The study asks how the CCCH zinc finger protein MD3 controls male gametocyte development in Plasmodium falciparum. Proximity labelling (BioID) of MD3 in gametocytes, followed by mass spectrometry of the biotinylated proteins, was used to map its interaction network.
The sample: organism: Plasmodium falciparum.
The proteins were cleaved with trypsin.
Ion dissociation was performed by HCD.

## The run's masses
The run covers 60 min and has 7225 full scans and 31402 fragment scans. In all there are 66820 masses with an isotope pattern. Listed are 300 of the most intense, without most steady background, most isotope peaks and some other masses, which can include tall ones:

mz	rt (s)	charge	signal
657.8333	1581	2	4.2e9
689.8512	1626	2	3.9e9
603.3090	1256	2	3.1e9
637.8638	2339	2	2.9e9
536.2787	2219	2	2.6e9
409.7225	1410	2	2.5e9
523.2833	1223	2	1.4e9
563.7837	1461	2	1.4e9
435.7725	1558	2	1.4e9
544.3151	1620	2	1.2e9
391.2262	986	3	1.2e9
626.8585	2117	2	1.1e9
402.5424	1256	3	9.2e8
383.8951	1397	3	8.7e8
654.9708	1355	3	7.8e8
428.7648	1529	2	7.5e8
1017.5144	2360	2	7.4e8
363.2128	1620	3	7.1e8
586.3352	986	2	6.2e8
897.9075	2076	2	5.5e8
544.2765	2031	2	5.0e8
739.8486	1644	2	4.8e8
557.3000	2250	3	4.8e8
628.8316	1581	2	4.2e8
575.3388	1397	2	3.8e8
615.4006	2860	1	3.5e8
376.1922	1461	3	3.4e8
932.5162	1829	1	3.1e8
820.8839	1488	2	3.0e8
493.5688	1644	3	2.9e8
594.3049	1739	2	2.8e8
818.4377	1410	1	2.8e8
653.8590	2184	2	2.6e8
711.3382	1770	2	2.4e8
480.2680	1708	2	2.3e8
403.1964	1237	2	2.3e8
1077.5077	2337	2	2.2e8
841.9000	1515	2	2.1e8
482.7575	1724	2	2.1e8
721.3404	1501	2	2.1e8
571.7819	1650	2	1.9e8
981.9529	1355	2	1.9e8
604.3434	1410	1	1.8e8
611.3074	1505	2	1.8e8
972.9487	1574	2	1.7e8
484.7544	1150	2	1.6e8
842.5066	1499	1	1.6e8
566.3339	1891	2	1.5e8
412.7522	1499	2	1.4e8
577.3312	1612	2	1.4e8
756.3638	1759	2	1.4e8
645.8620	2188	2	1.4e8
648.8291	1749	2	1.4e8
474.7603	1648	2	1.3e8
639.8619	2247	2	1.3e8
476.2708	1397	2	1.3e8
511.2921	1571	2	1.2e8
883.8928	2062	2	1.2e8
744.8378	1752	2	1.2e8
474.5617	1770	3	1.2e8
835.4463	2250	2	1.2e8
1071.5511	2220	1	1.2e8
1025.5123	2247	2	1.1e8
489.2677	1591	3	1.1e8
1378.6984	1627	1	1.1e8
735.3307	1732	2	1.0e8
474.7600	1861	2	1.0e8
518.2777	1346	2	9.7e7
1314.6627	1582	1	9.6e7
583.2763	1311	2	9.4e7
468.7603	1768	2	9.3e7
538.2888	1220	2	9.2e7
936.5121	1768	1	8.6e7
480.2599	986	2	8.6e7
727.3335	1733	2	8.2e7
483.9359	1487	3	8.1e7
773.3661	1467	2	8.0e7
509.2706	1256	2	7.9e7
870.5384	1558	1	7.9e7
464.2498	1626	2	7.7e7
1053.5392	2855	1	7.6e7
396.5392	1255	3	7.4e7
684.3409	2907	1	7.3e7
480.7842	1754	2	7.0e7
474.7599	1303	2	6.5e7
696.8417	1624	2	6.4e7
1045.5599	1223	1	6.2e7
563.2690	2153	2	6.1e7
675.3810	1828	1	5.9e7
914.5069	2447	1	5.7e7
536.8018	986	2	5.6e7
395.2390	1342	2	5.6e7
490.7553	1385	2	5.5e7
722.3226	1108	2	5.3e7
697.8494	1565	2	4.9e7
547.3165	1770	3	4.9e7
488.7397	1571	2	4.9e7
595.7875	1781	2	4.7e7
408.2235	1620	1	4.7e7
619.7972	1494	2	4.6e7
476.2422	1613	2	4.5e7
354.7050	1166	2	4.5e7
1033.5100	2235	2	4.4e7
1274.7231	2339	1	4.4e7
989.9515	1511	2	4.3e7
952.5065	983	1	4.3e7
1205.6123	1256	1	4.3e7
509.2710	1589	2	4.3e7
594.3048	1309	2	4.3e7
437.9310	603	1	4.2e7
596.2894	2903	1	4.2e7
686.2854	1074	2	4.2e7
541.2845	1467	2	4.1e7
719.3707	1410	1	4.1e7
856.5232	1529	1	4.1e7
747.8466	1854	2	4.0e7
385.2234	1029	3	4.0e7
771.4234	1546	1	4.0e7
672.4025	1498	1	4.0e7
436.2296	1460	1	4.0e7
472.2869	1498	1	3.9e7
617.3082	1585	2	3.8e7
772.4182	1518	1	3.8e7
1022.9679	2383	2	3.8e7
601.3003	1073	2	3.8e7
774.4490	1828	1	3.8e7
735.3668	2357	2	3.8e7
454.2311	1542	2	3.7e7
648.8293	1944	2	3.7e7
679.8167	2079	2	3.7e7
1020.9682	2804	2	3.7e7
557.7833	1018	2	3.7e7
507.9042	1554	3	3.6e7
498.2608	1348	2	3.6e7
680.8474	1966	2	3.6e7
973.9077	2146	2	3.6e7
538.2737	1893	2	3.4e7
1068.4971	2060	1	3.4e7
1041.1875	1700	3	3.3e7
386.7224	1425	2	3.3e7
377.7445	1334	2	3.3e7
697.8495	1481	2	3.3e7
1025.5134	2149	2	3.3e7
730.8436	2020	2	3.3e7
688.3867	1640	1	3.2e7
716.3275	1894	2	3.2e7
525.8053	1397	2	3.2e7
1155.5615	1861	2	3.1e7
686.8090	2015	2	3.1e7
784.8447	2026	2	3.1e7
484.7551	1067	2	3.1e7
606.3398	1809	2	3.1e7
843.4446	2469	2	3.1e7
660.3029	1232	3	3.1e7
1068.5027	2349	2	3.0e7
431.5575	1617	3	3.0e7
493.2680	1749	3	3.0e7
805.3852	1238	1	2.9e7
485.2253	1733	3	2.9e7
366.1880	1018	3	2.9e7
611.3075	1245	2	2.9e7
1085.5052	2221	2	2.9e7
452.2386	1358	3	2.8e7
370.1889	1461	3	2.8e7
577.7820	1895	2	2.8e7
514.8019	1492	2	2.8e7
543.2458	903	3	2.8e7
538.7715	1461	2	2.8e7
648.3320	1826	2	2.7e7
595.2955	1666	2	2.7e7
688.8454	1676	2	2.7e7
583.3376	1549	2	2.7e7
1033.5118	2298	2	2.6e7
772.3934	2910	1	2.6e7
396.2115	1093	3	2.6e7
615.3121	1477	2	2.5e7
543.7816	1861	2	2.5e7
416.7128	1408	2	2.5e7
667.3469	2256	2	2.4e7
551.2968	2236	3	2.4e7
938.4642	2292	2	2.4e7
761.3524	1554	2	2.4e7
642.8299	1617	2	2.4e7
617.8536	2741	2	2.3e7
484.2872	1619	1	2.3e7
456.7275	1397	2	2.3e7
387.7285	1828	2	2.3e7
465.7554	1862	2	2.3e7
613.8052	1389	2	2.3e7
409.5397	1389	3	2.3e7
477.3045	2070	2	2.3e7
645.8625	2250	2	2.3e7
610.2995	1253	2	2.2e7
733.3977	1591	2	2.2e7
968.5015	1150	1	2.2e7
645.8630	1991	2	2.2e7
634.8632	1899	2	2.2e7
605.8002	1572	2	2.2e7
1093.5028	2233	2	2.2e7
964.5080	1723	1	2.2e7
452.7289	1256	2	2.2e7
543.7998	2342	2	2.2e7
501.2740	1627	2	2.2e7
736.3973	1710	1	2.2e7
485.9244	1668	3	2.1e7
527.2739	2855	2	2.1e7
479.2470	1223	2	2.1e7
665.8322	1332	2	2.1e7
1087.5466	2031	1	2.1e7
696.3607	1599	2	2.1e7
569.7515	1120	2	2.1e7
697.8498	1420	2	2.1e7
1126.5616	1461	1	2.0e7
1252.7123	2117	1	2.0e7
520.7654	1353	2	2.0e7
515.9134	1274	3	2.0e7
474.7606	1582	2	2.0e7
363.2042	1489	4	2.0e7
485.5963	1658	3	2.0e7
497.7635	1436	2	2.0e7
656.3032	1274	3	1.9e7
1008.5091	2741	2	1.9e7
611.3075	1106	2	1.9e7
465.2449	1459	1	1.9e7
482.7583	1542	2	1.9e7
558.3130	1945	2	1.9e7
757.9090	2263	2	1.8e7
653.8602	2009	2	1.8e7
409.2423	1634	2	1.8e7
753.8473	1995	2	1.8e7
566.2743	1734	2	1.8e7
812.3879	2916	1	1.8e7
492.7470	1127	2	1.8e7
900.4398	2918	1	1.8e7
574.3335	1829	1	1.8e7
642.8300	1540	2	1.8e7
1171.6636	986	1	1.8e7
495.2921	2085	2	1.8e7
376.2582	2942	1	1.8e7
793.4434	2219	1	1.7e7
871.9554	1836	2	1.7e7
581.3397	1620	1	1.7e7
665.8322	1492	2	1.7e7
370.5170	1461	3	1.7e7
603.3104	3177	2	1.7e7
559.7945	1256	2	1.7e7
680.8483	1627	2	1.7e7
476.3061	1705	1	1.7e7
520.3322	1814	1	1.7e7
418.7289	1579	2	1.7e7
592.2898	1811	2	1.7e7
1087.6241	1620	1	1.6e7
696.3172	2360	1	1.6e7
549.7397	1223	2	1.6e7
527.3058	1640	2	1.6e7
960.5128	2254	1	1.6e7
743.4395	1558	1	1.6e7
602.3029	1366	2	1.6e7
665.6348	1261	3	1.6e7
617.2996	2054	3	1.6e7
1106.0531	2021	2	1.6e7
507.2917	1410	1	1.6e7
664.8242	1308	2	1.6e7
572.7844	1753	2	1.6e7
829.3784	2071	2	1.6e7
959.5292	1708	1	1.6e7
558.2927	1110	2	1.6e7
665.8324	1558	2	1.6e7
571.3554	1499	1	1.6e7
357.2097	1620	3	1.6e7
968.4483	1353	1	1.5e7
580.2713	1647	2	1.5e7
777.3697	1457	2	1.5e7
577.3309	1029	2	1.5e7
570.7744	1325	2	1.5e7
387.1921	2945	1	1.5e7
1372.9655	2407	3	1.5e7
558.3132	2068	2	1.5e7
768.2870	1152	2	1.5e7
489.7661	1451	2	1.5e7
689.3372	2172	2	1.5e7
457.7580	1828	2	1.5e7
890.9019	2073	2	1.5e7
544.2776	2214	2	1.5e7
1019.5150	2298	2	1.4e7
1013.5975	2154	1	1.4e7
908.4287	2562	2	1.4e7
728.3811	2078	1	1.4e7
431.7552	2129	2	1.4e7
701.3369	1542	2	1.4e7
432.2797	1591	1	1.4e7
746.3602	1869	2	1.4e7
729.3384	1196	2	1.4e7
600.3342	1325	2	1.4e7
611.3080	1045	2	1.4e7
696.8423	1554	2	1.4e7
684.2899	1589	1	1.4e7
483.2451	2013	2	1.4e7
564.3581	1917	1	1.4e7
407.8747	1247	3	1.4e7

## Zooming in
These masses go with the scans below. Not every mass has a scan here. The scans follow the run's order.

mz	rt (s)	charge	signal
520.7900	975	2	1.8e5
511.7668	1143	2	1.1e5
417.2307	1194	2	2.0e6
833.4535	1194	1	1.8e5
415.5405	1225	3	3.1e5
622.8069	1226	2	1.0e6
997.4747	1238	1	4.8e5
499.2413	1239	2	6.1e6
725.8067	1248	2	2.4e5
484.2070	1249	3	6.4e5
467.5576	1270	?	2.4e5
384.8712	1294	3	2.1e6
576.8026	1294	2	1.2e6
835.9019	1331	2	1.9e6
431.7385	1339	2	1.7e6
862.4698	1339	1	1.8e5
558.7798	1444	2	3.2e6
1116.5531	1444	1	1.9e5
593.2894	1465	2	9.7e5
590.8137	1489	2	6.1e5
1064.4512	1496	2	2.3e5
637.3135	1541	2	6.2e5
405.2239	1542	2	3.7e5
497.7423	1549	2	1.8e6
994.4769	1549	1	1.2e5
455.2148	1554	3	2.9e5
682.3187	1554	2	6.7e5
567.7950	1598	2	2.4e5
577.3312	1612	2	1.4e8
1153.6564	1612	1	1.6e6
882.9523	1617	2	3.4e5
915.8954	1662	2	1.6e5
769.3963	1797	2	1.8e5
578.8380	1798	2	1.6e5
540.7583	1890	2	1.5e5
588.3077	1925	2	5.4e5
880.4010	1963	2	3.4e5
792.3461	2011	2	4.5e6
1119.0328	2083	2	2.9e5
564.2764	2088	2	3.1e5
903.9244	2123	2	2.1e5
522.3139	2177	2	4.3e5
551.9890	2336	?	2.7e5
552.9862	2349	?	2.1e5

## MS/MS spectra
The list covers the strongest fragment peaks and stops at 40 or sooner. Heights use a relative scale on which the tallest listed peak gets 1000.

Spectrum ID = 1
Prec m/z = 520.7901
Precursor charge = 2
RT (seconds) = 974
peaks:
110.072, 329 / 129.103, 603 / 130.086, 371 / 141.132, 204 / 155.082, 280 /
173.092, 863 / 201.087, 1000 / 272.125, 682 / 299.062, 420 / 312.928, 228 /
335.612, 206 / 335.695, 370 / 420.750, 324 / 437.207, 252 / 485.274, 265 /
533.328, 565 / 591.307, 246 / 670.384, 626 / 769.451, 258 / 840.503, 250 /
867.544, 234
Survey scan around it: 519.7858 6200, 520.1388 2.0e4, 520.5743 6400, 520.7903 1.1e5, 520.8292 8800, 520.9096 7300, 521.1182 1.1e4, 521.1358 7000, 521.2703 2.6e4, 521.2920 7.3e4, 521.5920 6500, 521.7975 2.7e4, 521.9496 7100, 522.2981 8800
Possible sequences:
1. AEAVHTLTAK (firm, 99%)
Matched peaks: 533.328 is y5 | 670.384 is y6 | 335.695 is y6++ | 769.451 is y7 | 840.503 is y8 | 420.750 is y8++ | 485.274 is y9++ | 201.087 is b2 | 272.125 is b3 | 129.103 is y1-H2O | 130.086 is y1-NH3 | 173.092 is a2 | 110.072 is immonium H

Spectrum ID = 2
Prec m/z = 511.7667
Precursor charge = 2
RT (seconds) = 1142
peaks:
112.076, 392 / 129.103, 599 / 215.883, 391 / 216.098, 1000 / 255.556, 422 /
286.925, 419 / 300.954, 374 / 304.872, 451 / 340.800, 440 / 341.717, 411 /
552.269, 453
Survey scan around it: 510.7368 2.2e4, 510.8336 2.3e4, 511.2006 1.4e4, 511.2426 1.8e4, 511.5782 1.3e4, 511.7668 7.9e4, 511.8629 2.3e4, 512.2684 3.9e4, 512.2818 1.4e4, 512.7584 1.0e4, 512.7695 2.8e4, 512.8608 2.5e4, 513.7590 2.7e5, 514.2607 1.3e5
Possible sequences:
1. KQVDDYVR (tentative, 50%)
Matched peaks: 552.269 is y4

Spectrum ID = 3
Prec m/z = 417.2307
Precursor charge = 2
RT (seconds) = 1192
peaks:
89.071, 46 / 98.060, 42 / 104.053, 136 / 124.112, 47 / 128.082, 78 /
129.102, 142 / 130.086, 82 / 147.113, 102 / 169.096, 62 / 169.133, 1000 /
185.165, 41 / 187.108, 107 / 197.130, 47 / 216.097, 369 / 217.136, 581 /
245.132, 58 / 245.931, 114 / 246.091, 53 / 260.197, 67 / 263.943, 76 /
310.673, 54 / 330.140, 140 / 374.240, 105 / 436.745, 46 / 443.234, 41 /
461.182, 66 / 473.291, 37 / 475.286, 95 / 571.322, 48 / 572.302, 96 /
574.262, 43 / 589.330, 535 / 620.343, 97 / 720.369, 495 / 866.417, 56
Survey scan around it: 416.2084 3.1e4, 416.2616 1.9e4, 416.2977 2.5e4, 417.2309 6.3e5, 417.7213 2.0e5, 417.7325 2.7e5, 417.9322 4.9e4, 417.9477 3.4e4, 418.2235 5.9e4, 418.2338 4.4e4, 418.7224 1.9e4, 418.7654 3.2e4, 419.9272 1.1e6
Possible sequences:
1. LMNTNIK (firm, 99%)
Matched peaks: 147.113 is y1 | 260.197 is y2 | 374.240 is y3 | 475.286 is y4 | 589.330 is y5 | 720.369 is y6 | 245.132 is b2 | 574.262 is b5 | 129.102 is y1-H2O | 130.086 is y1-NH3 | 571.322 is y5-H2O | 572.302 is y5-NH3 | 217.136 is a2 | 216.097 is int(NT) | 246.091 is int(MN) | 330.140 is int(NTN) | 461.182 is int(MNTN) | 104.053 is immonium M

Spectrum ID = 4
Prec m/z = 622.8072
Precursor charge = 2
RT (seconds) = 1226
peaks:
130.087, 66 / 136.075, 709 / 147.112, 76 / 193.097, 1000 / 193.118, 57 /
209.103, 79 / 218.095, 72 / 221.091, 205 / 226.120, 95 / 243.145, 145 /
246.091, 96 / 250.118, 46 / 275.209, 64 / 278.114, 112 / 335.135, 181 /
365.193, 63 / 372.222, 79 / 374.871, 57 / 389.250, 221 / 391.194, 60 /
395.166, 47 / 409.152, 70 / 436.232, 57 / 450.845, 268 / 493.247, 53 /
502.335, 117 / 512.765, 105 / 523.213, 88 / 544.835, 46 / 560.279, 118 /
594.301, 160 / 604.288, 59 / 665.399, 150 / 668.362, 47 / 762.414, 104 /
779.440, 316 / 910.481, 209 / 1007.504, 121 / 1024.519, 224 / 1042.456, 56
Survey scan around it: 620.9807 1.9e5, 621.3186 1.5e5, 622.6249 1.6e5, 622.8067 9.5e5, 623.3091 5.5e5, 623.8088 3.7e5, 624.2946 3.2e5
Possible sequences:
1. GYNMNYINKK (firm, 99%)
Matched peaks: 147.112 is y1 | 275.209 is y2 | 389.250 is y3 | 502.335 is y4 | 665.399 is y5 | 779.440 is y6 | 910.481 is y7 | 1024.519 is y8 | 512.765 is y8++ | 594.301 is y9++ | 221.091 is b2 | 335.135 is b3 | 130.087 is y1-NH3 | 372.222 is y3-NH3 | 762.414 is y6-NH3 | 1007.504 is y8-NH3 | 193.097 is a2 | 218.095 is int(NM-CO) | 243.145 is int(NK) | 246.091 is int(NM) | 250.118 is int(YN-CO) | 278.114 is int(YN) | 409.152 is int(YNM) | 136.075 is immonium Y

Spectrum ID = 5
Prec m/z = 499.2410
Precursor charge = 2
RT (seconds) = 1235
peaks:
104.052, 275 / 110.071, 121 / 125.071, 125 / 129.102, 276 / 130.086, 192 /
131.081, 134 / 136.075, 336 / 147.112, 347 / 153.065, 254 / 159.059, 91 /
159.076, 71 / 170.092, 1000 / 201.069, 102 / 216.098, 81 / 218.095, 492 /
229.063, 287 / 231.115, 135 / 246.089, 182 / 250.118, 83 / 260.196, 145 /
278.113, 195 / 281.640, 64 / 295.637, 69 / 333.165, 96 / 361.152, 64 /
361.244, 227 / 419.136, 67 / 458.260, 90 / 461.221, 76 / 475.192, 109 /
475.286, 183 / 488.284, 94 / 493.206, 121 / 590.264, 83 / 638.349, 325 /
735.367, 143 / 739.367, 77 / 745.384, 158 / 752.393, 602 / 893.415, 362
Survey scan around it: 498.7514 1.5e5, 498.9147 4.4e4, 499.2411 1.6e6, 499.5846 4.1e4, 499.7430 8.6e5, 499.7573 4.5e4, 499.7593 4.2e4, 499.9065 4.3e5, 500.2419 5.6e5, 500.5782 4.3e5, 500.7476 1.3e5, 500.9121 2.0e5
Possible sequences:
1. NMNYNTLK (firm, 99%)
Matched peaks: 147.112 is y1 | 260.196 is y2 | 361.244 is y3 | 475.286 is y4 | 638.349 is y5 | 752.393 is y6 | 246.089 is b2 | 129.102 is y1-H2O | 130.086 is y1-NH3 | 458.260 is y4-NH3 | 735.367 is y6-NH3 | 229.063 is b2-NH3 | 218.095 is a2 | 216.098 is int(NT) | 250.118 is int(NY-CO) | 278.113 is int(NY) | 493.206 is int(NYNT) | 104.052 is immonium M | 136.075 is immonium Y

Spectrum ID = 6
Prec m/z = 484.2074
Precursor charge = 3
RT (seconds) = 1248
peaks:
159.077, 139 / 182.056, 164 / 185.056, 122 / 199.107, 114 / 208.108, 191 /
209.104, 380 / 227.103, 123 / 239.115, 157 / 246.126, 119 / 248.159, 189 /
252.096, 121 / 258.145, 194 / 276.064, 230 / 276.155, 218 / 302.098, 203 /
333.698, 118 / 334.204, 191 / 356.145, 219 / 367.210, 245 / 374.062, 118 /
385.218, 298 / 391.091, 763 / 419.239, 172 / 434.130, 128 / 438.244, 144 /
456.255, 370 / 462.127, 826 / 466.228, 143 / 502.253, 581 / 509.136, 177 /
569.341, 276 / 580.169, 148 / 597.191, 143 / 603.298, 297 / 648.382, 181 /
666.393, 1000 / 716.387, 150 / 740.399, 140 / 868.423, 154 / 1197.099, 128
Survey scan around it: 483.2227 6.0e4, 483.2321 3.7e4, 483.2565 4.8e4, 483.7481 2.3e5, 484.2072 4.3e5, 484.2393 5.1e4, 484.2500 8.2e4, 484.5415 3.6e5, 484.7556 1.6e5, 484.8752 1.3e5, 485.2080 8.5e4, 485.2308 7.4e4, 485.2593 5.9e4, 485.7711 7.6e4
Possible sequences:
1. C(cam)DDAYC(cam)PLAHTK (firm, 99%)
Matched peaks: 248.159 is y2 | 385.218 is y3 | 456.255 is y4 | 569.341 is y5 | 666.393 is y6 | 333.698 is y6++ | 276.064 is b2 | 391.091 is b3 | 462.127 is b4 | 367.210 is y3-H2O | 438.244 is y4-H2O | 648.382 is y6-H2O | 434.130 is a4 | 209.104 is int(AH) | 239.115 is int(HT) | 302.098 is int(DDA) | 419.239 is int(PLAH)

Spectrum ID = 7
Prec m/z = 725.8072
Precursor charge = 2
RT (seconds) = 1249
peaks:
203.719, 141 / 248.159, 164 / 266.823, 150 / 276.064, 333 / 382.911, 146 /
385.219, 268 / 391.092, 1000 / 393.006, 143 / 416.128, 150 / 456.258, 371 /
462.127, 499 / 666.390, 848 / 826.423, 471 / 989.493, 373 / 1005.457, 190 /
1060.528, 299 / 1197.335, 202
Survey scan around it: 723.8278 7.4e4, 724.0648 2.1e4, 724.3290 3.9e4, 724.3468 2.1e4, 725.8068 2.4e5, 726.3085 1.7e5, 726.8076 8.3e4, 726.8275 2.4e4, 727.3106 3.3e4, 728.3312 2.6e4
Same neutral mass as scan 6, at another charge and at about the same time. The peaks in common include scan 6's b2, b3, b4, y2, y3, y4 and y6.
Possible sequences:
1. C(cam)DDAYC(cam)PLAHTK (firm, 99%)
Matched peaks: 248.159 is y2 | 385.219 is y3 | 456.258 is y4 | 666.390 is y6 | 826.423 is y7 | 989.493 is y8 | 1060.528 is y9 | 276.064 is b2 | 391.092 is b3 | 462.127 is b4

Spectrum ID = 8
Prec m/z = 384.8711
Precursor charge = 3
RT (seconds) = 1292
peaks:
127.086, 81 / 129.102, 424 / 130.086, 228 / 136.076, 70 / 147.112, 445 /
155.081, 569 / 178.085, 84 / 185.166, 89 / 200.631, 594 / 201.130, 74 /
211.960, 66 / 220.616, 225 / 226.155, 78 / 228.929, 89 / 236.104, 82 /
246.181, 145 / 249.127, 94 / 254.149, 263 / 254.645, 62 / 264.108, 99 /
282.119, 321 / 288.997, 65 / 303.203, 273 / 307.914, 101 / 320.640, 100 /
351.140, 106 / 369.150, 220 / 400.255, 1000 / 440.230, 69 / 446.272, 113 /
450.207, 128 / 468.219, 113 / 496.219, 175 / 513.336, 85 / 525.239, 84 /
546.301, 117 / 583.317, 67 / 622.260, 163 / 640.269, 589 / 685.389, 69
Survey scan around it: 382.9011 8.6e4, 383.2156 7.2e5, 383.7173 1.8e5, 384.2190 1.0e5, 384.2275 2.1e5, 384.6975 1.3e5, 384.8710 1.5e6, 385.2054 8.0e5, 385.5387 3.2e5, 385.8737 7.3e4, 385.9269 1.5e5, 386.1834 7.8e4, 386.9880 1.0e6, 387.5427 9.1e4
Possible sequences:
1. SGHSVGDLPGVK (firm, 99%)
Matched peaks: 147.112 is y1 | 246.181 is y2 | 303.203 is y3 | 400.255 is y4 | 200.631 is y4++ | 513.336 is y5 | 685.389 is y7 | 282.119 is b3 | 369.150 is b4 | 468.219 is b5 | 525.239 is b6 | 640.269 is b7 | 320.640 is b7++ | 129.102 is y1-H2O | 130.086 is y1-NH3 | 264.108 is b3-H2O | 351.140 is b4-H2O | 450.207 is b5-H2O | 622.260 is b7-H2O | 127.086 is int(PG-CO) | 155.081 is int(PG) | 254.149 is int(PGV)

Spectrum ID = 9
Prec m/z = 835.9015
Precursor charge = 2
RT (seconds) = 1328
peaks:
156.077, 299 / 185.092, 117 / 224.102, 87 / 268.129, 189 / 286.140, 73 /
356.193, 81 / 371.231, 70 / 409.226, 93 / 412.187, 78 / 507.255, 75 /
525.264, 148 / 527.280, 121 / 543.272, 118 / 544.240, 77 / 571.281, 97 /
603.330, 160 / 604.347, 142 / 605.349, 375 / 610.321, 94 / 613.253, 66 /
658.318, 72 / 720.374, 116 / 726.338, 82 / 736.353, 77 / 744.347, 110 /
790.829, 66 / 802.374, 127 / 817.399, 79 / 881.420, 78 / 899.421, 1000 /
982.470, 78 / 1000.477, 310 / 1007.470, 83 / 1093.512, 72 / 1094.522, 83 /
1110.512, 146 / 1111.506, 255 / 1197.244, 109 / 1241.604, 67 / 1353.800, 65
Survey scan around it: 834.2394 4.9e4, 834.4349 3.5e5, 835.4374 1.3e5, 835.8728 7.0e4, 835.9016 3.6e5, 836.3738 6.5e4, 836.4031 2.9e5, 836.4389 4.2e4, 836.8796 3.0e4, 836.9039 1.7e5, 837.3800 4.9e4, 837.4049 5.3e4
Possible sequences:
1. GSPSTLQTPGSSSGASLH (firm, 99%)
Matched peaks: 156.077 is y1 | 356.193 is y3 | 571.281 is y6 | 658.318 is y7 | 802.374 is y9 | 899.421 is y10 | 1000.477 is y11 | 1241.604 is y13 | 543.272 is b6 | 409.226 is y4-H2O | 881.420 is y10-H2O | 982.470 is y11-H2O | 1110.512 is y12-H2O | 1111.506 is y12-NH3 | 224.102 is b3-H2O | 412.187 is b5-H2O | 525.264 is b6-H2O | 185.092 is int(SP) | 268.129 is int(PST-H2O) | 286.140 is int(PST) | 527.280 is int(PSTLQ)

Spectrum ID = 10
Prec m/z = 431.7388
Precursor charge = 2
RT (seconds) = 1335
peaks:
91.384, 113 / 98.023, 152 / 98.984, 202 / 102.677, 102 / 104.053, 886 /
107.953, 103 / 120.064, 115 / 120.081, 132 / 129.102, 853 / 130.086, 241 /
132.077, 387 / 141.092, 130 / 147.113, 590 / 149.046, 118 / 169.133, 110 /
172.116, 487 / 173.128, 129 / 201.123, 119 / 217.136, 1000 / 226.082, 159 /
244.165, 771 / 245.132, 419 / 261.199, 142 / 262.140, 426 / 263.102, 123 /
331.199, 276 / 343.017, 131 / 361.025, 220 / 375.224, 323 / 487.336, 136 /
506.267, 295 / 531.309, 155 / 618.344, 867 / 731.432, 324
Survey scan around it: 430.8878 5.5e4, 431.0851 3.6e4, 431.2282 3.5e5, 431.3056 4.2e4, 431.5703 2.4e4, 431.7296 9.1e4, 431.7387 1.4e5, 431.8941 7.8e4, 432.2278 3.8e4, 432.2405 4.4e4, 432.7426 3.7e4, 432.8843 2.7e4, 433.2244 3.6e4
Possible sequences:
1. MLSSISPK (firm, 99%)
Matched peaks: 147.113 is y1 | 244.165 is y2 | 331.199 is y3 | 531.309 is y5 | 618.344 is y6 | 731.432 is y7 | 245.132 is b2 | 129.102 is y1-H2O | 130.086 is y1-NH3 | 217.136 is a2 | 173.128 is int(LS-CO) | 201.123 is int(LS) | 104.053 is immonium M

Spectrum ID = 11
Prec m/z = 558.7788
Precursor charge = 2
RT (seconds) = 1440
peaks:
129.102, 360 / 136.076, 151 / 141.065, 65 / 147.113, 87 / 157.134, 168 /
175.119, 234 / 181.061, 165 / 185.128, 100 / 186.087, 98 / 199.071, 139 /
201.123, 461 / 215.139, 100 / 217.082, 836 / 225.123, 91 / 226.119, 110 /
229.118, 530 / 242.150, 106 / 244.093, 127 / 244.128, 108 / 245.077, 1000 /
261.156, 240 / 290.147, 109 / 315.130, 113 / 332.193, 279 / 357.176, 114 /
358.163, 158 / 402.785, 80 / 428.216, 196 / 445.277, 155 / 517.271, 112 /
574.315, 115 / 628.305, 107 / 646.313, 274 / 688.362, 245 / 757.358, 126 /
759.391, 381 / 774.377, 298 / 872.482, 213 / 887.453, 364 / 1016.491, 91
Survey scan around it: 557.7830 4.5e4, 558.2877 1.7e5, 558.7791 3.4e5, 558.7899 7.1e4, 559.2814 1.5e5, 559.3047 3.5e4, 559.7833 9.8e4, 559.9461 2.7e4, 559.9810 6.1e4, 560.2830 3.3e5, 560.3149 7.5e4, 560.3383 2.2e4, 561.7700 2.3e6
Possible sequences:
1. DELANELANK (firm, 99%)
Matched peaks: 147.113 is y1 | 261.156 is y2 | 332.193 is y3 | 445.277 is y4 | 574.315 is y5 | 688.362 is y6 | 872.482 is y8 | 245.077 is b2 | 358.163 is b3 | 129.102 is y1-H2O | 244.128 is y2-NH3 | 217.082 is a2 | 157.134 is int(LA-CO) | 185.128 is int(LA) | 186.087 is int(AN) | 244.093 is int(NE) | 315.130 is int(ANE) | 357.176 is int(NEL) | 428.216 is int(ELAN)

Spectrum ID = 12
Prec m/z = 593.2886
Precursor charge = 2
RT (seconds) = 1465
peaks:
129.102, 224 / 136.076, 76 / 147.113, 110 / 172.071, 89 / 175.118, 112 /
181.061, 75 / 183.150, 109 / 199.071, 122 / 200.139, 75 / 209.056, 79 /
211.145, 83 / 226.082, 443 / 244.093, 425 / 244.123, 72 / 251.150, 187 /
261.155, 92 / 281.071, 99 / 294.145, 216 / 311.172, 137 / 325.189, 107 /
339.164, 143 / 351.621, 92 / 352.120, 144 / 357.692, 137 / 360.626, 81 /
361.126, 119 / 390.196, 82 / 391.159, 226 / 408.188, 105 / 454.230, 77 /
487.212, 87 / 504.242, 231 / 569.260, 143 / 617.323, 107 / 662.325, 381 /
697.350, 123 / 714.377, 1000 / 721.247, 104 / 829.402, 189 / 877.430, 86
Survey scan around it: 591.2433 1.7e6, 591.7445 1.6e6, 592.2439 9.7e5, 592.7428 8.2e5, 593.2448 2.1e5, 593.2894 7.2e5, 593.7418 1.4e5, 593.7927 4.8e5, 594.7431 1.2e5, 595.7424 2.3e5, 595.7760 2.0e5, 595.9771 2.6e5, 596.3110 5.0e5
Possible sequences:
1. ENLDPLNENK (firm, 99%)
Matched peaks: 147.113 is y1 | 261.155 is y2 | 390.196 is y3 | 504.242 is y4 | 617.323 is y5 | 714.377 is y6 | 357.692 is y6++ | 829.402 is y7 | 244.093 is b2 | 569.260 is b5 | 129.102 is y1-H2O | 487.212 is y4-NH3 | 697.350 is y6-NH3 | 226.082 is b2-H2O | 339.164 is b3-H2O | 183.150 is int(PL-CO) | 211.145 is int(PL) | 325.189 is int(PLN) | 454.230 is int(PLNE)

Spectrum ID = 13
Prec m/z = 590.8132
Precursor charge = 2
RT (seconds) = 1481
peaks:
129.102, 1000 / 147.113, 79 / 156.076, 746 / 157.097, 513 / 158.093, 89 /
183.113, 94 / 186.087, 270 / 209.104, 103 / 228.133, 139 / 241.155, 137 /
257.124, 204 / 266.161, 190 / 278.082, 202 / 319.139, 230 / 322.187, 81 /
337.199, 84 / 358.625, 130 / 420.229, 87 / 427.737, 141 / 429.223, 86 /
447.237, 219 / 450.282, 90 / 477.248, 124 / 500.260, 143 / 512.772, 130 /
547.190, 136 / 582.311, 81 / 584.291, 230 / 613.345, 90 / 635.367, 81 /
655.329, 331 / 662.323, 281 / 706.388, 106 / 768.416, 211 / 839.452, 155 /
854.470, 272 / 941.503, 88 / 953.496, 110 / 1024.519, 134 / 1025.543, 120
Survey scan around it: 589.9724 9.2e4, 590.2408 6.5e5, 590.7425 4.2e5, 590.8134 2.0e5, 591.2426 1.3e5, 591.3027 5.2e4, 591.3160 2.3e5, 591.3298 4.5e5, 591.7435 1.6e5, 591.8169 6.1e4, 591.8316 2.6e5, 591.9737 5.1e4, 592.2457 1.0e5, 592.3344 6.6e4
Possible sequences:
1. GVANALAHKYH (firm, 99%)
Matched peaks: 156.076 is y1 | 319.139 is y2 | 447.237 is y3 | 584.291 is y4 | 655.329 is y5 | 768.416 is y6 | 839.452 is y7 | 420.229 is y7++ | 953.496 is y8 | 477.248 is y8++ | 1024.519 is y9 | 512.772 is y9++ | 157.097 is b2 | 228.133 is b3 | 1025.543 is b10 | 429.223 is y3-H2O | 129.102 is a2 | 582.311 is precursor-NH3++ | 158.093 is int(AN-CO) | 186.087 is int(AN) | 209.104 is int(AH) | 257.124 is int(ANA) | 266.161 is int(HK) | 322.187 is int(LAH) | 337.199 is int(AHK) | 450.282 is int(LAHK) | 500.260 is int(AHKY)

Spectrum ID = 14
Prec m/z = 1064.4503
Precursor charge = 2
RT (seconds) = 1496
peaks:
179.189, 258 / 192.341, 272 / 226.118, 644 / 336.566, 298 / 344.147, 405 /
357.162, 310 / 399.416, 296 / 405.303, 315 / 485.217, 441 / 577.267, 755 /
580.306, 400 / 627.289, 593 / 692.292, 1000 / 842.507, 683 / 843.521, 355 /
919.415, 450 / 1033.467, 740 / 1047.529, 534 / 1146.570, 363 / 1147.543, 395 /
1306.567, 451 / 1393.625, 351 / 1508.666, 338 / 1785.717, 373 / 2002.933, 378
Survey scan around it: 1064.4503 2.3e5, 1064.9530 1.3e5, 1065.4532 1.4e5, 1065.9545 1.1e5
Possible sequences:
1. DDIYNNSC(cam)INNIDNSNSR (good, 90%)
Matched peaks: 577.267 is y5 | 692.292 is y6 | 919.415 is y8 | 1033.467 is y9 | 1146.570 is y10 | 1306.567 is y11 | 1393.625 is y12 | 344.147 is b3

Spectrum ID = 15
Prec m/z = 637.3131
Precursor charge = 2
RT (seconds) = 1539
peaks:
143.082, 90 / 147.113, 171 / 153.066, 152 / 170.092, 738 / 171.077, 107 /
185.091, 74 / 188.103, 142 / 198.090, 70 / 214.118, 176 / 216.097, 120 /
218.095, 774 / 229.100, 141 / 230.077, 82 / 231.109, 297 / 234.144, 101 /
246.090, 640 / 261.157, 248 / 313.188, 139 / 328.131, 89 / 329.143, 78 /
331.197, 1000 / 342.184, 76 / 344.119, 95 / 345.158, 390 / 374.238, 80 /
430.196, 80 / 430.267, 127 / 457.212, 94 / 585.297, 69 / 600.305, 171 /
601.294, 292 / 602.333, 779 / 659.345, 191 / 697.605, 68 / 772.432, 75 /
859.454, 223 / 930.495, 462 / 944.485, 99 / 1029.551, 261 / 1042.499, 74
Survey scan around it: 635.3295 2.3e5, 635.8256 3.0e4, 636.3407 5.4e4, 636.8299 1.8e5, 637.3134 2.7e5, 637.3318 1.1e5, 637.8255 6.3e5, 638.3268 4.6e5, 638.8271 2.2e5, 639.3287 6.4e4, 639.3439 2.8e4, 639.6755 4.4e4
Possible sequences:
1. NTNDNIPMINK (firm, 99%)
Matched peaks: 147.113 is y1 | 261.157 is y2 | 374.238 is y3 | 602.333 is y5 | 944.485 is y8 | 216.097 is b2 | 585.297 is y5-NH3 | 198.090 is b2-H2O | 188.103 is a2
Likely interfering peptide: NMVASINDVPSK [z=2] - 234.144 is y2 | 246.090 is b2 | 331.197 is y3 | 345.158 is b3 | 430.267 is y4 | 859.454 is y8 | 1029.551 is y10

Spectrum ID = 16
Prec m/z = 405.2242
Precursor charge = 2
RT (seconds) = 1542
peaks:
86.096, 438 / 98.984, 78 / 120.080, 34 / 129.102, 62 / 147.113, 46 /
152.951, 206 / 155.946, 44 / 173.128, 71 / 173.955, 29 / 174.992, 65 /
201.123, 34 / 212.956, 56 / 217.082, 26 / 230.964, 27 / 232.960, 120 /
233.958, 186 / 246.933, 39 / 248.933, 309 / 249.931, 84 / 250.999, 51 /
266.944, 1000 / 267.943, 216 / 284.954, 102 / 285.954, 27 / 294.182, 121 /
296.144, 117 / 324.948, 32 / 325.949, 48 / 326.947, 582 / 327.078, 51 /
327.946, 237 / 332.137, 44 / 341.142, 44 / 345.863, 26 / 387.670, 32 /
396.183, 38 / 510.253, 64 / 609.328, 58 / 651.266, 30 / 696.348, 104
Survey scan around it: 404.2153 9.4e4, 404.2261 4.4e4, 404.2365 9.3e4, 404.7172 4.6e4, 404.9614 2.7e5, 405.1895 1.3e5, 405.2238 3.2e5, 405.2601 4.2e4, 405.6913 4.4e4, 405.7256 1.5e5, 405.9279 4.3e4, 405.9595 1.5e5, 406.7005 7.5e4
Possible sequences:
1. LSVSEFK (good, 85%)
Matched peaks: 147.113 is y1 | 294.182 is y2 | 510.253 is y4 | 609.328 is y5 | 696.348 is y6 | 201.123 is b2 | 129.102 is y1-H2O | 173.128 is a2 | 86.096 is immonium L/I | 120.080 is immonium F

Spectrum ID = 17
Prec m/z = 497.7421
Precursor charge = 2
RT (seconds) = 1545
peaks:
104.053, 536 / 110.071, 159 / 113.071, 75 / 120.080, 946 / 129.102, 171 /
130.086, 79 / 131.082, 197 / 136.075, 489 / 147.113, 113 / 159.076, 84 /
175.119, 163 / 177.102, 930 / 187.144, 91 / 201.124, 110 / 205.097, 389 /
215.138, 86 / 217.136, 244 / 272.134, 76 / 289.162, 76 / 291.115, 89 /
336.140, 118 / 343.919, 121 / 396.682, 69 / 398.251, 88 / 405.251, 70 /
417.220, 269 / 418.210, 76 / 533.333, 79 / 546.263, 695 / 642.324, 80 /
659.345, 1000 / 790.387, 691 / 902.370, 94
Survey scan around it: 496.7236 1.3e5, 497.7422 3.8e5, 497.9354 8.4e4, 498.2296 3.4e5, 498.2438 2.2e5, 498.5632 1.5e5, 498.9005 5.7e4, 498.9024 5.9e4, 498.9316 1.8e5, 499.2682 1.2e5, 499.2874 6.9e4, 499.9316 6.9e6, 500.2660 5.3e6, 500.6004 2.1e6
Possible sequences:
1. GFMLEQNR (firm, 99%)
Matched peaks: 175.119 is y1 | 289.162 is y2 | 417.220 is y3 | 546.263 is y4 | 659.345 is y5 | 790.387 is y6 | 205.097 is b2 | 336.140 is b3 | 272.134 is y2-NH3 | 642.324 is y5-NH3 | 177.102 is a2 | 104.053 is immonium M | 120.080 is immonium F

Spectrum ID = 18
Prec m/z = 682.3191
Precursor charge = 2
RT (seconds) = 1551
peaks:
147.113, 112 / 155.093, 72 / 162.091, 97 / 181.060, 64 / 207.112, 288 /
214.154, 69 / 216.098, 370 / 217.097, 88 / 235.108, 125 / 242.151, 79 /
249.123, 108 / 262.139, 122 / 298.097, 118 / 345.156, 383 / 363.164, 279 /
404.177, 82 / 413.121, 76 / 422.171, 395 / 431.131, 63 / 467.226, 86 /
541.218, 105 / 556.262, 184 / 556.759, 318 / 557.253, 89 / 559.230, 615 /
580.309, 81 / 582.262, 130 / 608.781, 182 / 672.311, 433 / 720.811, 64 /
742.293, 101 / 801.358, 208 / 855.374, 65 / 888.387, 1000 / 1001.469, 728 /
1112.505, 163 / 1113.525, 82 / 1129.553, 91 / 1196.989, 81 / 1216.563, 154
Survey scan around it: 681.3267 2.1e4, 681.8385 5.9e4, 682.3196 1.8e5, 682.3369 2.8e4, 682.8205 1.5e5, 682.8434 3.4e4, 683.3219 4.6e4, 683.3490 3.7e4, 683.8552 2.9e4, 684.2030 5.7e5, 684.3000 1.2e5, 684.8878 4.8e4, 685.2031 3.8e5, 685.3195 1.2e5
Possible sequences:
1. FSQLSELHC(cam)DK (firm, 99%)
Matched peaks: 147.113 is y1 | 262.139 is y2 | 422.171 is y3 | 559.230 is y4 | 672.311 is y5 | 801.358 is y6 | 888.387 is y7 | 1001.469 is y8 | 1216.563 is y10 | 608.781 is y10++ | 235.108 is b2 | 363.164 is b3 | 541.218 is y4-H2O | 1112.505 is y9-NH3 | 556.262 is y9-H2O++ | 556.759 is y9-NH3++ | 217.097 is b2-H2O | 345.156 is b3-H2O | 207.112 is a2 | 214.154 is int(QL-CO) | 216.098 is int(SQ) | 242.151 is int(QL) | 298.097 is int(HC(cam)) | 413.121 is int(HC(cam)D) | 467.226 is int(SELH)

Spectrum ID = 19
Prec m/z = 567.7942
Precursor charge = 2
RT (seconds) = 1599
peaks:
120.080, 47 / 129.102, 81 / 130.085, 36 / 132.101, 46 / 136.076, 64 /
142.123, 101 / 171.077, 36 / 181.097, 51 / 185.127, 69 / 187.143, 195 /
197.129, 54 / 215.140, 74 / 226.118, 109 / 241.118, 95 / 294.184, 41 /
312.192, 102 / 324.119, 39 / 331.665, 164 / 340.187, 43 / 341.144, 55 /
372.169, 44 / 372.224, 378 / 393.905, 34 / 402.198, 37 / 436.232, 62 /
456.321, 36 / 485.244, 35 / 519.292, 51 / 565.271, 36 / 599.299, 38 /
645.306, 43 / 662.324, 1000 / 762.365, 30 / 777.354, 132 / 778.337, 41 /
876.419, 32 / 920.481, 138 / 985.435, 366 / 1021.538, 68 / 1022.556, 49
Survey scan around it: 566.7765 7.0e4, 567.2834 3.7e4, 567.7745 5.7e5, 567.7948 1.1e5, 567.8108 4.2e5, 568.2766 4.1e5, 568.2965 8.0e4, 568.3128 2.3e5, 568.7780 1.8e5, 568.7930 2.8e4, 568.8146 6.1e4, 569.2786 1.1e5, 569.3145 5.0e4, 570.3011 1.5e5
Possible sequences: no confident match

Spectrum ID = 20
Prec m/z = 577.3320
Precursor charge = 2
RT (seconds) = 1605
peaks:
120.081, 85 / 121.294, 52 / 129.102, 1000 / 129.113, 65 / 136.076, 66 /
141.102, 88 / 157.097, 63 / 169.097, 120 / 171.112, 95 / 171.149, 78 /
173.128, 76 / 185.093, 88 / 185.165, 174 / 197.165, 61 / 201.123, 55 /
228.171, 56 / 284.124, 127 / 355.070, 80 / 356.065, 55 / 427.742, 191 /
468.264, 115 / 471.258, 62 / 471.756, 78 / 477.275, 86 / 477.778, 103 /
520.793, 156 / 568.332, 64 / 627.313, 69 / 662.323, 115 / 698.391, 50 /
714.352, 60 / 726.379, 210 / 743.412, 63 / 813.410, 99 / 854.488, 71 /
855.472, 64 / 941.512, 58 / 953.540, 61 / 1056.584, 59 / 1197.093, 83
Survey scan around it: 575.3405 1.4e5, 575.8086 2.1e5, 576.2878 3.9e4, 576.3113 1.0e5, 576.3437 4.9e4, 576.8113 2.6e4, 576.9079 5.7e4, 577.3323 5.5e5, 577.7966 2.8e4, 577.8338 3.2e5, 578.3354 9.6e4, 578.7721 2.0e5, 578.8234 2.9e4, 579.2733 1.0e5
Possible sequences:
1. KVIGKC(cam)GVHR (good, 90%)
Matched peaks: 468.264 is y4 | 813.410 is y7 | 228.171 is b2 | 743.412 is b7 | 568.332 is precursor-H2O++ | 129.113 is immonium R

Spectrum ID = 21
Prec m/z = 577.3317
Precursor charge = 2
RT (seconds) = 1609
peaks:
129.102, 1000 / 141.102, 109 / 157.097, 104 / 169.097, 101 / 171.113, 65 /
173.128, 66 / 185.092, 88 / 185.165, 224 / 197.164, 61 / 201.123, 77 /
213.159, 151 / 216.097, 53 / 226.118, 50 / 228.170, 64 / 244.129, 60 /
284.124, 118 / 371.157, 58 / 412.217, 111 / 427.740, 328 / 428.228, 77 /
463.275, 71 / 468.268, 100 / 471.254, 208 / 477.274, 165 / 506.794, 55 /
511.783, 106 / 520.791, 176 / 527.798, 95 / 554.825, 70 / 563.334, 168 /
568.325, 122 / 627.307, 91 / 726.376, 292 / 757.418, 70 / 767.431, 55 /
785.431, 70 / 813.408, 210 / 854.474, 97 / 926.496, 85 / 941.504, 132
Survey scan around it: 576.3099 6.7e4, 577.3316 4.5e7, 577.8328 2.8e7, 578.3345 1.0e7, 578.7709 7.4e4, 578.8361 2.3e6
The same precursor as scan 20 and at about the same time. Recurring here: that scan's b2, y4 and y7.
Possible sequences:
1. KVIGKC(cam)GVHR (fair, 80%)
2. VKSVLHIDDK (speculative, 10%)
Different peptides fit this precursor.
Matched peaks (best match): 468.268 is y4 | 813.408 is y7 | 926.496 is y8 | 228.170 is b2 | 568.325 is precursor-H2O++

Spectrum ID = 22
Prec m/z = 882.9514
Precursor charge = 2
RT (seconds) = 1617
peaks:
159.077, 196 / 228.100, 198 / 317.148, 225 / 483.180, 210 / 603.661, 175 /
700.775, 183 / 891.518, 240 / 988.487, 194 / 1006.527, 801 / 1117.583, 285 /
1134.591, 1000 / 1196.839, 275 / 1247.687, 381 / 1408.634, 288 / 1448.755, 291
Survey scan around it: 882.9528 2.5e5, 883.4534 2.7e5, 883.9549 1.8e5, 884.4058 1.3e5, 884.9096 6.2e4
Possible sequences:
1. ASGTSNLQDTTTTNLIK (good, 90%)
Matched peaks: 891.518 is y8 | 1006.527 is y9 | 1134.591 is y10 | 1247.687 is y11 | 1448.755 is y13 | 159.077 is b2 | 317.148 is b4 | 1117.583 is y10-NH3

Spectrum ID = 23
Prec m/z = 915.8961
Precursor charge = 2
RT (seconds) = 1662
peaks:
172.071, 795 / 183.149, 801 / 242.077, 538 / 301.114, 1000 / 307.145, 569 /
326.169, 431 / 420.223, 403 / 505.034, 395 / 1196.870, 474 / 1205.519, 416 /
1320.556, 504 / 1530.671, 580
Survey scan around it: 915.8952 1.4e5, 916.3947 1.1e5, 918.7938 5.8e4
Possible sequences:
1. NGEPIDTYDNYEIC(cam)K (good, 90%)
Matched peaks: 307.145 is y2 | 420.223 is y3 | 1205.519 is y9 | 1320.556 is y10 | 1530.671 is y12 | 172.071 is b2 | 301.114 is b3 | 326.169 is int(PID)

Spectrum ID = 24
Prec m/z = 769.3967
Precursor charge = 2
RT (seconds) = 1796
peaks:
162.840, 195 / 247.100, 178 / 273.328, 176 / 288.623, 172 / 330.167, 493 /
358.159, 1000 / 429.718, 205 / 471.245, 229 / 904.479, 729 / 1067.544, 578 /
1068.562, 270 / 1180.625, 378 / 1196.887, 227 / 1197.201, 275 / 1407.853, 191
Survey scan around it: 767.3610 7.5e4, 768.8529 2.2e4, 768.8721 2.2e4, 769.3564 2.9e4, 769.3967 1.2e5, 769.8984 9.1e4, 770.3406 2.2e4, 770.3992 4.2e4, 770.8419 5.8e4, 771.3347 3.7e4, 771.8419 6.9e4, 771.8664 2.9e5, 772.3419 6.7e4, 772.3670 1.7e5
Possible sequences:
1. (ac)-SDILYGNSLSNGKK (tentative, 60%)
Matched peaks: 904.479 is y9 | 1067.544 is y10 | 1180.625 is y11 | 358.159 is b3 | 471.245 is b4 | 330.167 is a3

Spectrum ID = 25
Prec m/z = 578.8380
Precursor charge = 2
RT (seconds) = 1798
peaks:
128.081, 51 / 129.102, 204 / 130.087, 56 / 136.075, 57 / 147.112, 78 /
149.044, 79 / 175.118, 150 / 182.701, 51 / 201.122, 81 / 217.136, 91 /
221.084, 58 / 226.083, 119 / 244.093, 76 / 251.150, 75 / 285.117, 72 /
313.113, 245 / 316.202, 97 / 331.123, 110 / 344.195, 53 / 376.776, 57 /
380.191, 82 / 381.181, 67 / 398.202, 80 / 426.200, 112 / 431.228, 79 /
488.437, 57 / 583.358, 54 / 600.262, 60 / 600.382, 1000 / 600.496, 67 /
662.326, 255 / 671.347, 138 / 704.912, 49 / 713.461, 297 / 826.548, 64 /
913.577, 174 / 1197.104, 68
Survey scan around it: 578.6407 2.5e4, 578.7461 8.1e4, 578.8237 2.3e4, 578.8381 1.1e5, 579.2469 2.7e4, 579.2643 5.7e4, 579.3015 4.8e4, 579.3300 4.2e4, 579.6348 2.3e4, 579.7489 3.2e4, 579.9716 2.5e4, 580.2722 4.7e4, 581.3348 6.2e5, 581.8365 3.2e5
Possible sequences:
1. ENSLLPSLKR (firm, 99%)
Matched peaks: 175.118 is y1 | 600.382 is y5 | 713.461 is y6 | 826.548 is y7 | 913.577 is y8 | 244.093 is b2 | 331.123 is b3 | 583.358 is y5-NH3 | 226.083 is b2-H2O | 313.113 is b3-H2O | 426.200 is b4-H2O | 201.122 is int(SL)

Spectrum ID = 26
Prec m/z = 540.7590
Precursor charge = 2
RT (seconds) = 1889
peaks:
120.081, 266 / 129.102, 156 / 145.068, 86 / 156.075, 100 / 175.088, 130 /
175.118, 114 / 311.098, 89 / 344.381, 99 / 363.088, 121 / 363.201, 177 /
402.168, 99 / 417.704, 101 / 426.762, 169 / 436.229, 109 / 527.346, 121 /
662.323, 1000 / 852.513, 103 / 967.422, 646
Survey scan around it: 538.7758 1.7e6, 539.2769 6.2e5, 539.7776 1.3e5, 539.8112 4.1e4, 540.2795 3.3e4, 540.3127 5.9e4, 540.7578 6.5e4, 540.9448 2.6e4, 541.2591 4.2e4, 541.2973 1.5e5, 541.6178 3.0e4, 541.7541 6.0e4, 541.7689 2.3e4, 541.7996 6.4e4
Possible sequences:
1. LFWSQDER (fair, 70%)
Matched peaks: 175.118 is y1 | 967.422 is y7 | 662.323 is b5 | 402.168 is y3-NH3 | 120.081 is immonium F

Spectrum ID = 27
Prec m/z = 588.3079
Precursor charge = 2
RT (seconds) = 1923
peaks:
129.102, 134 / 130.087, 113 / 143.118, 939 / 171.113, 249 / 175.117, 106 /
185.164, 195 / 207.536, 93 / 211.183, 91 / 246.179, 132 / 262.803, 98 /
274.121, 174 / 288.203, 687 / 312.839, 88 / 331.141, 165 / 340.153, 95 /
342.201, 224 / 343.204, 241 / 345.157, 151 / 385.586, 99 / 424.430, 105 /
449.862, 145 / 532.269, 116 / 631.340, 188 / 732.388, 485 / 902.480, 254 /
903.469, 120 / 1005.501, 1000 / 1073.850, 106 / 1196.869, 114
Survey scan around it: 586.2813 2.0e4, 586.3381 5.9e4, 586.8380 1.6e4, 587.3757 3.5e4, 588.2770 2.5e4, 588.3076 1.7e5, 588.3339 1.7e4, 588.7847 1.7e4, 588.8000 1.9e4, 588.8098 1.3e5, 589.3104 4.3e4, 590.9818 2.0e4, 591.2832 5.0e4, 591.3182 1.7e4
Possible sequences:
1. AVCGLTVEDIR (firm, 99%)
Matched peaks: 175.117 is y1 | 288.203 is y2 | 532.269 is y4 | 631.340 is y5 | 732.388 is y6 | 1005.501 is y9 | 171.113 is b2 | 274.121 is b3 | 331.141 is b4 | 143.118 is a2

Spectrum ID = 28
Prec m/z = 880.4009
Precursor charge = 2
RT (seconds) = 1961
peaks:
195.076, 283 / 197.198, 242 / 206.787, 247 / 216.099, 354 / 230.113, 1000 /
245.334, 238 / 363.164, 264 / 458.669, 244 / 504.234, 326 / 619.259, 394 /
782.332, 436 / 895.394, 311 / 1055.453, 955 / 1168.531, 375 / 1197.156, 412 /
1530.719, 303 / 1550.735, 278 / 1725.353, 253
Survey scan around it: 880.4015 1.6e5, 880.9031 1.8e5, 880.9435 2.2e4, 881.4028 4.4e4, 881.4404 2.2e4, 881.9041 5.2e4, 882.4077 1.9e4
Possible sequences:
1. TQNTFLC(cam)IYDENNK (good, 90%)
Matched peaks: 504.234 is y4 | 619.259 is y5 | 782.332 is y6 | 1055.453 is y8 | 1168.531 is y9 | 1530.719 is y12 | 230.113 is b2 | 216.099 is int(NT) | 363.164 is int(NTF)

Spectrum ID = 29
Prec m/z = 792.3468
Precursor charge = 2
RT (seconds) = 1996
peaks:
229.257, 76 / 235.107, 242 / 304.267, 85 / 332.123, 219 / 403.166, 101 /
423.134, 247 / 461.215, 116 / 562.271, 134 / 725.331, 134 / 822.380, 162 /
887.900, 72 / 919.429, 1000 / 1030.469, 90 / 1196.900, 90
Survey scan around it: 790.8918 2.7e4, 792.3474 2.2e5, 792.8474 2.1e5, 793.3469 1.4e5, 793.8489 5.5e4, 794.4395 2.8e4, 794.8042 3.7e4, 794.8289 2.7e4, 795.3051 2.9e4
Possible sequences:
1. DFC(cam)LEPPYTGPC(cam)K (firm, 99%)
Matched peaks: 461.215 is y4 | 562.271 is y5 | 725.331 is y6 | 822.380 is y7 | 919.429 is y8 | 423.134 is b3 | 1030.469 is y9-H2O | 235.107 is a2 | 403.166 is int(C(cam)LE)

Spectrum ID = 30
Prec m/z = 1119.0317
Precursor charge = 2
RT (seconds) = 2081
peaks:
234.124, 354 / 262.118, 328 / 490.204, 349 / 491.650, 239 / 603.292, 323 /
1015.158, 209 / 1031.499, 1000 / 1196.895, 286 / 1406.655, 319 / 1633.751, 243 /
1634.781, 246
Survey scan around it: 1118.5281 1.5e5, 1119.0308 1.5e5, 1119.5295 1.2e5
Possible sequences:
1. NFNNLNINNFPSNNMNNIK via the M+1 peak (good, 90%)
Matched peaks: 1031.499 is y9 | 1406.655 is y12 | 1633.751 is y14 | 262.118 is b2 | 490.204 is b4 | 603.292 is b5 | 234.124 is a2

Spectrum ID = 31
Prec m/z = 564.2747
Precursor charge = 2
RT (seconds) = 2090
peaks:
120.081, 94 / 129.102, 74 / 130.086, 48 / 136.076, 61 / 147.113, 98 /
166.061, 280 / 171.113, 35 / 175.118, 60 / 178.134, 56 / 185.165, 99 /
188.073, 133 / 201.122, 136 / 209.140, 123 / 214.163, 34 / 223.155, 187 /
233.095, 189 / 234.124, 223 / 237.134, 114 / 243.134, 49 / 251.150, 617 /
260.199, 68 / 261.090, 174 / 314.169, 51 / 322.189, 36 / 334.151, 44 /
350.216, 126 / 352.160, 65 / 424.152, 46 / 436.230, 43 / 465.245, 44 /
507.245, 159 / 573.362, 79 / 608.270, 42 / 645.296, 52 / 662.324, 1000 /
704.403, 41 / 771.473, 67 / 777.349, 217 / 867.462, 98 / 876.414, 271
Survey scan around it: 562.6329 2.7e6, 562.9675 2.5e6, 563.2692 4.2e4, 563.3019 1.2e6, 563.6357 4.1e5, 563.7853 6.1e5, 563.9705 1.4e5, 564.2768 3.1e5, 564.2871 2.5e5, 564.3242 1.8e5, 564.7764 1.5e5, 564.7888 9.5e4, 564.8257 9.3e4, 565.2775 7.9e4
Possible sequences:
1. MEYMALELK (fair, 80%)
Matched peaks: 147.113 is y1 | 260.199 is y2 | 573.362 is y5 | 704.403 is y6 | 867.462 is y7 | 261.090 is b2 | 424.152 is b3 | 129.102 is y1-H2O | 130.086 is y1-NH3 | 233.095 is a2 | 136.076 is immonium Y
Likely interfering peptide: LHVDPENFR [z=2] - 175.118 is y1 | 251.150 is b2 | 322.189 is y2 | 436.230 is y3 | 465.245 is b4 | 662.324 is y5 | 777.349 is y6

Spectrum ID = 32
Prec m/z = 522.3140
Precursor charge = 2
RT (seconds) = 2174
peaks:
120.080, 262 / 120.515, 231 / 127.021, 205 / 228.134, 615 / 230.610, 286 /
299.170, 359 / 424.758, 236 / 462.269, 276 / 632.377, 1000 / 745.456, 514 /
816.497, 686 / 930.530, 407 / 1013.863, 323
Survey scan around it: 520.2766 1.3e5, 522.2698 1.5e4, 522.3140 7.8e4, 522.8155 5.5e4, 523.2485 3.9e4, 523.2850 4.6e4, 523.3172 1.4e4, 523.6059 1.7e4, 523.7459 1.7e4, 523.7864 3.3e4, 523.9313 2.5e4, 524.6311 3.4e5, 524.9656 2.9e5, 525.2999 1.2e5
Possible sequences:
1. INALGLLSSR (firm, 99%)
Matched peaks: 462.269 is y4 | 632.377 is y6 | 745.456 is y7 | 816.497 is y8 | 930.530 is y9 | 228.134 is b2 | 299.170 is b3

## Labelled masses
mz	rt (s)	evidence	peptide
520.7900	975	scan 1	AEAVHTLTAK
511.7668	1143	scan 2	KQVDDYVR (only a guess)
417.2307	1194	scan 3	LMNTNIK
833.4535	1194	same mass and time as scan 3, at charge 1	LMNTNIK
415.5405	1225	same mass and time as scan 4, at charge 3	GYNMNYINKK
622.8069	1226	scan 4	GYNMNYINKK
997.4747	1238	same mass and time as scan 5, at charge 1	NMNYNTLK
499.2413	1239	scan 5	NMNYNTLK
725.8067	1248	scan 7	C(cam)DDAYC(cam)PLAHTK
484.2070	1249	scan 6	C(cam)DDAYC(cam)PLAHTK
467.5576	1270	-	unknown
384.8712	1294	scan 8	SGHSVGDLPGVK
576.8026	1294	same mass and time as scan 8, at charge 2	SGHSVGDLPGVK
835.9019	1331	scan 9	GSPSTLQTPGSSSGASLH
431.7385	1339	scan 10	MLSSISPK
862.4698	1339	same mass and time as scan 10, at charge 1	MLSSISPK
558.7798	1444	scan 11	DELANELANK
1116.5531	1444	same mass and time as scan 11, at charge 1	DELANELANK
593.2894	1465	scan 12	ENLDPLNENK
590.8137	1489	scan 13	GVANALAHKYH
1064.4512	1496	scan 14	DDIYNNSC(cam)INNIDNSNSR
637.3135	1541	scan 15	NTNDNIPMINK
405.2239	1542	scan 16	LSVSEFK
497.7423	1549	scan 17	GFMLEQNR
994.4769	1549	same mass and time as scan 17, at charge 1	GFMLEQNR
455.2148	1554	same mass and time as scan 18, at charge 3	FSQLSELHC(cam)DK
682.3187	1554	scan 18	FSQLSELHC(cam)DK
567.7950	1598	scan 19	unknown
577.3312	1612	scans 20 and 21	KVIGKC(cam)GVHR
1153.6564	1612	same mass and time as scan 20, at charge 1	KVIGKC(cam)GVHR
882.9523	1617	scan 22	ASGTSNLQDTTTTNLIK
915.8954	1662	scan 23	NGEPIDTYDNYEIC(cam)K
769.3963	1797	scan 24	(ac)-SDILYGNSLSNGKK (uncertain)
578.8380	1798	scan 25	ENSLLPSLKR
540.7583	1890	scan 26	LFWSQDER (uncertain)
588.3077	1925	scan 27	AVCGLTVEDIR
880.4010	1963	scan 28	TQNTFLC(cam)IYDENNK
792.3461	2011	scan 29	DFC(cam)LEPPYTGPC(cam)K
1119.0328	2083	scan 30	NFNNLNINNFPSNNMNNIK via the M+1 peak
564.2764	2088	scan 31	MEYMALELK (uncertain)
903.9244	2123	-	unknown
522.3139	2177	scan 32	INALGLLSSR
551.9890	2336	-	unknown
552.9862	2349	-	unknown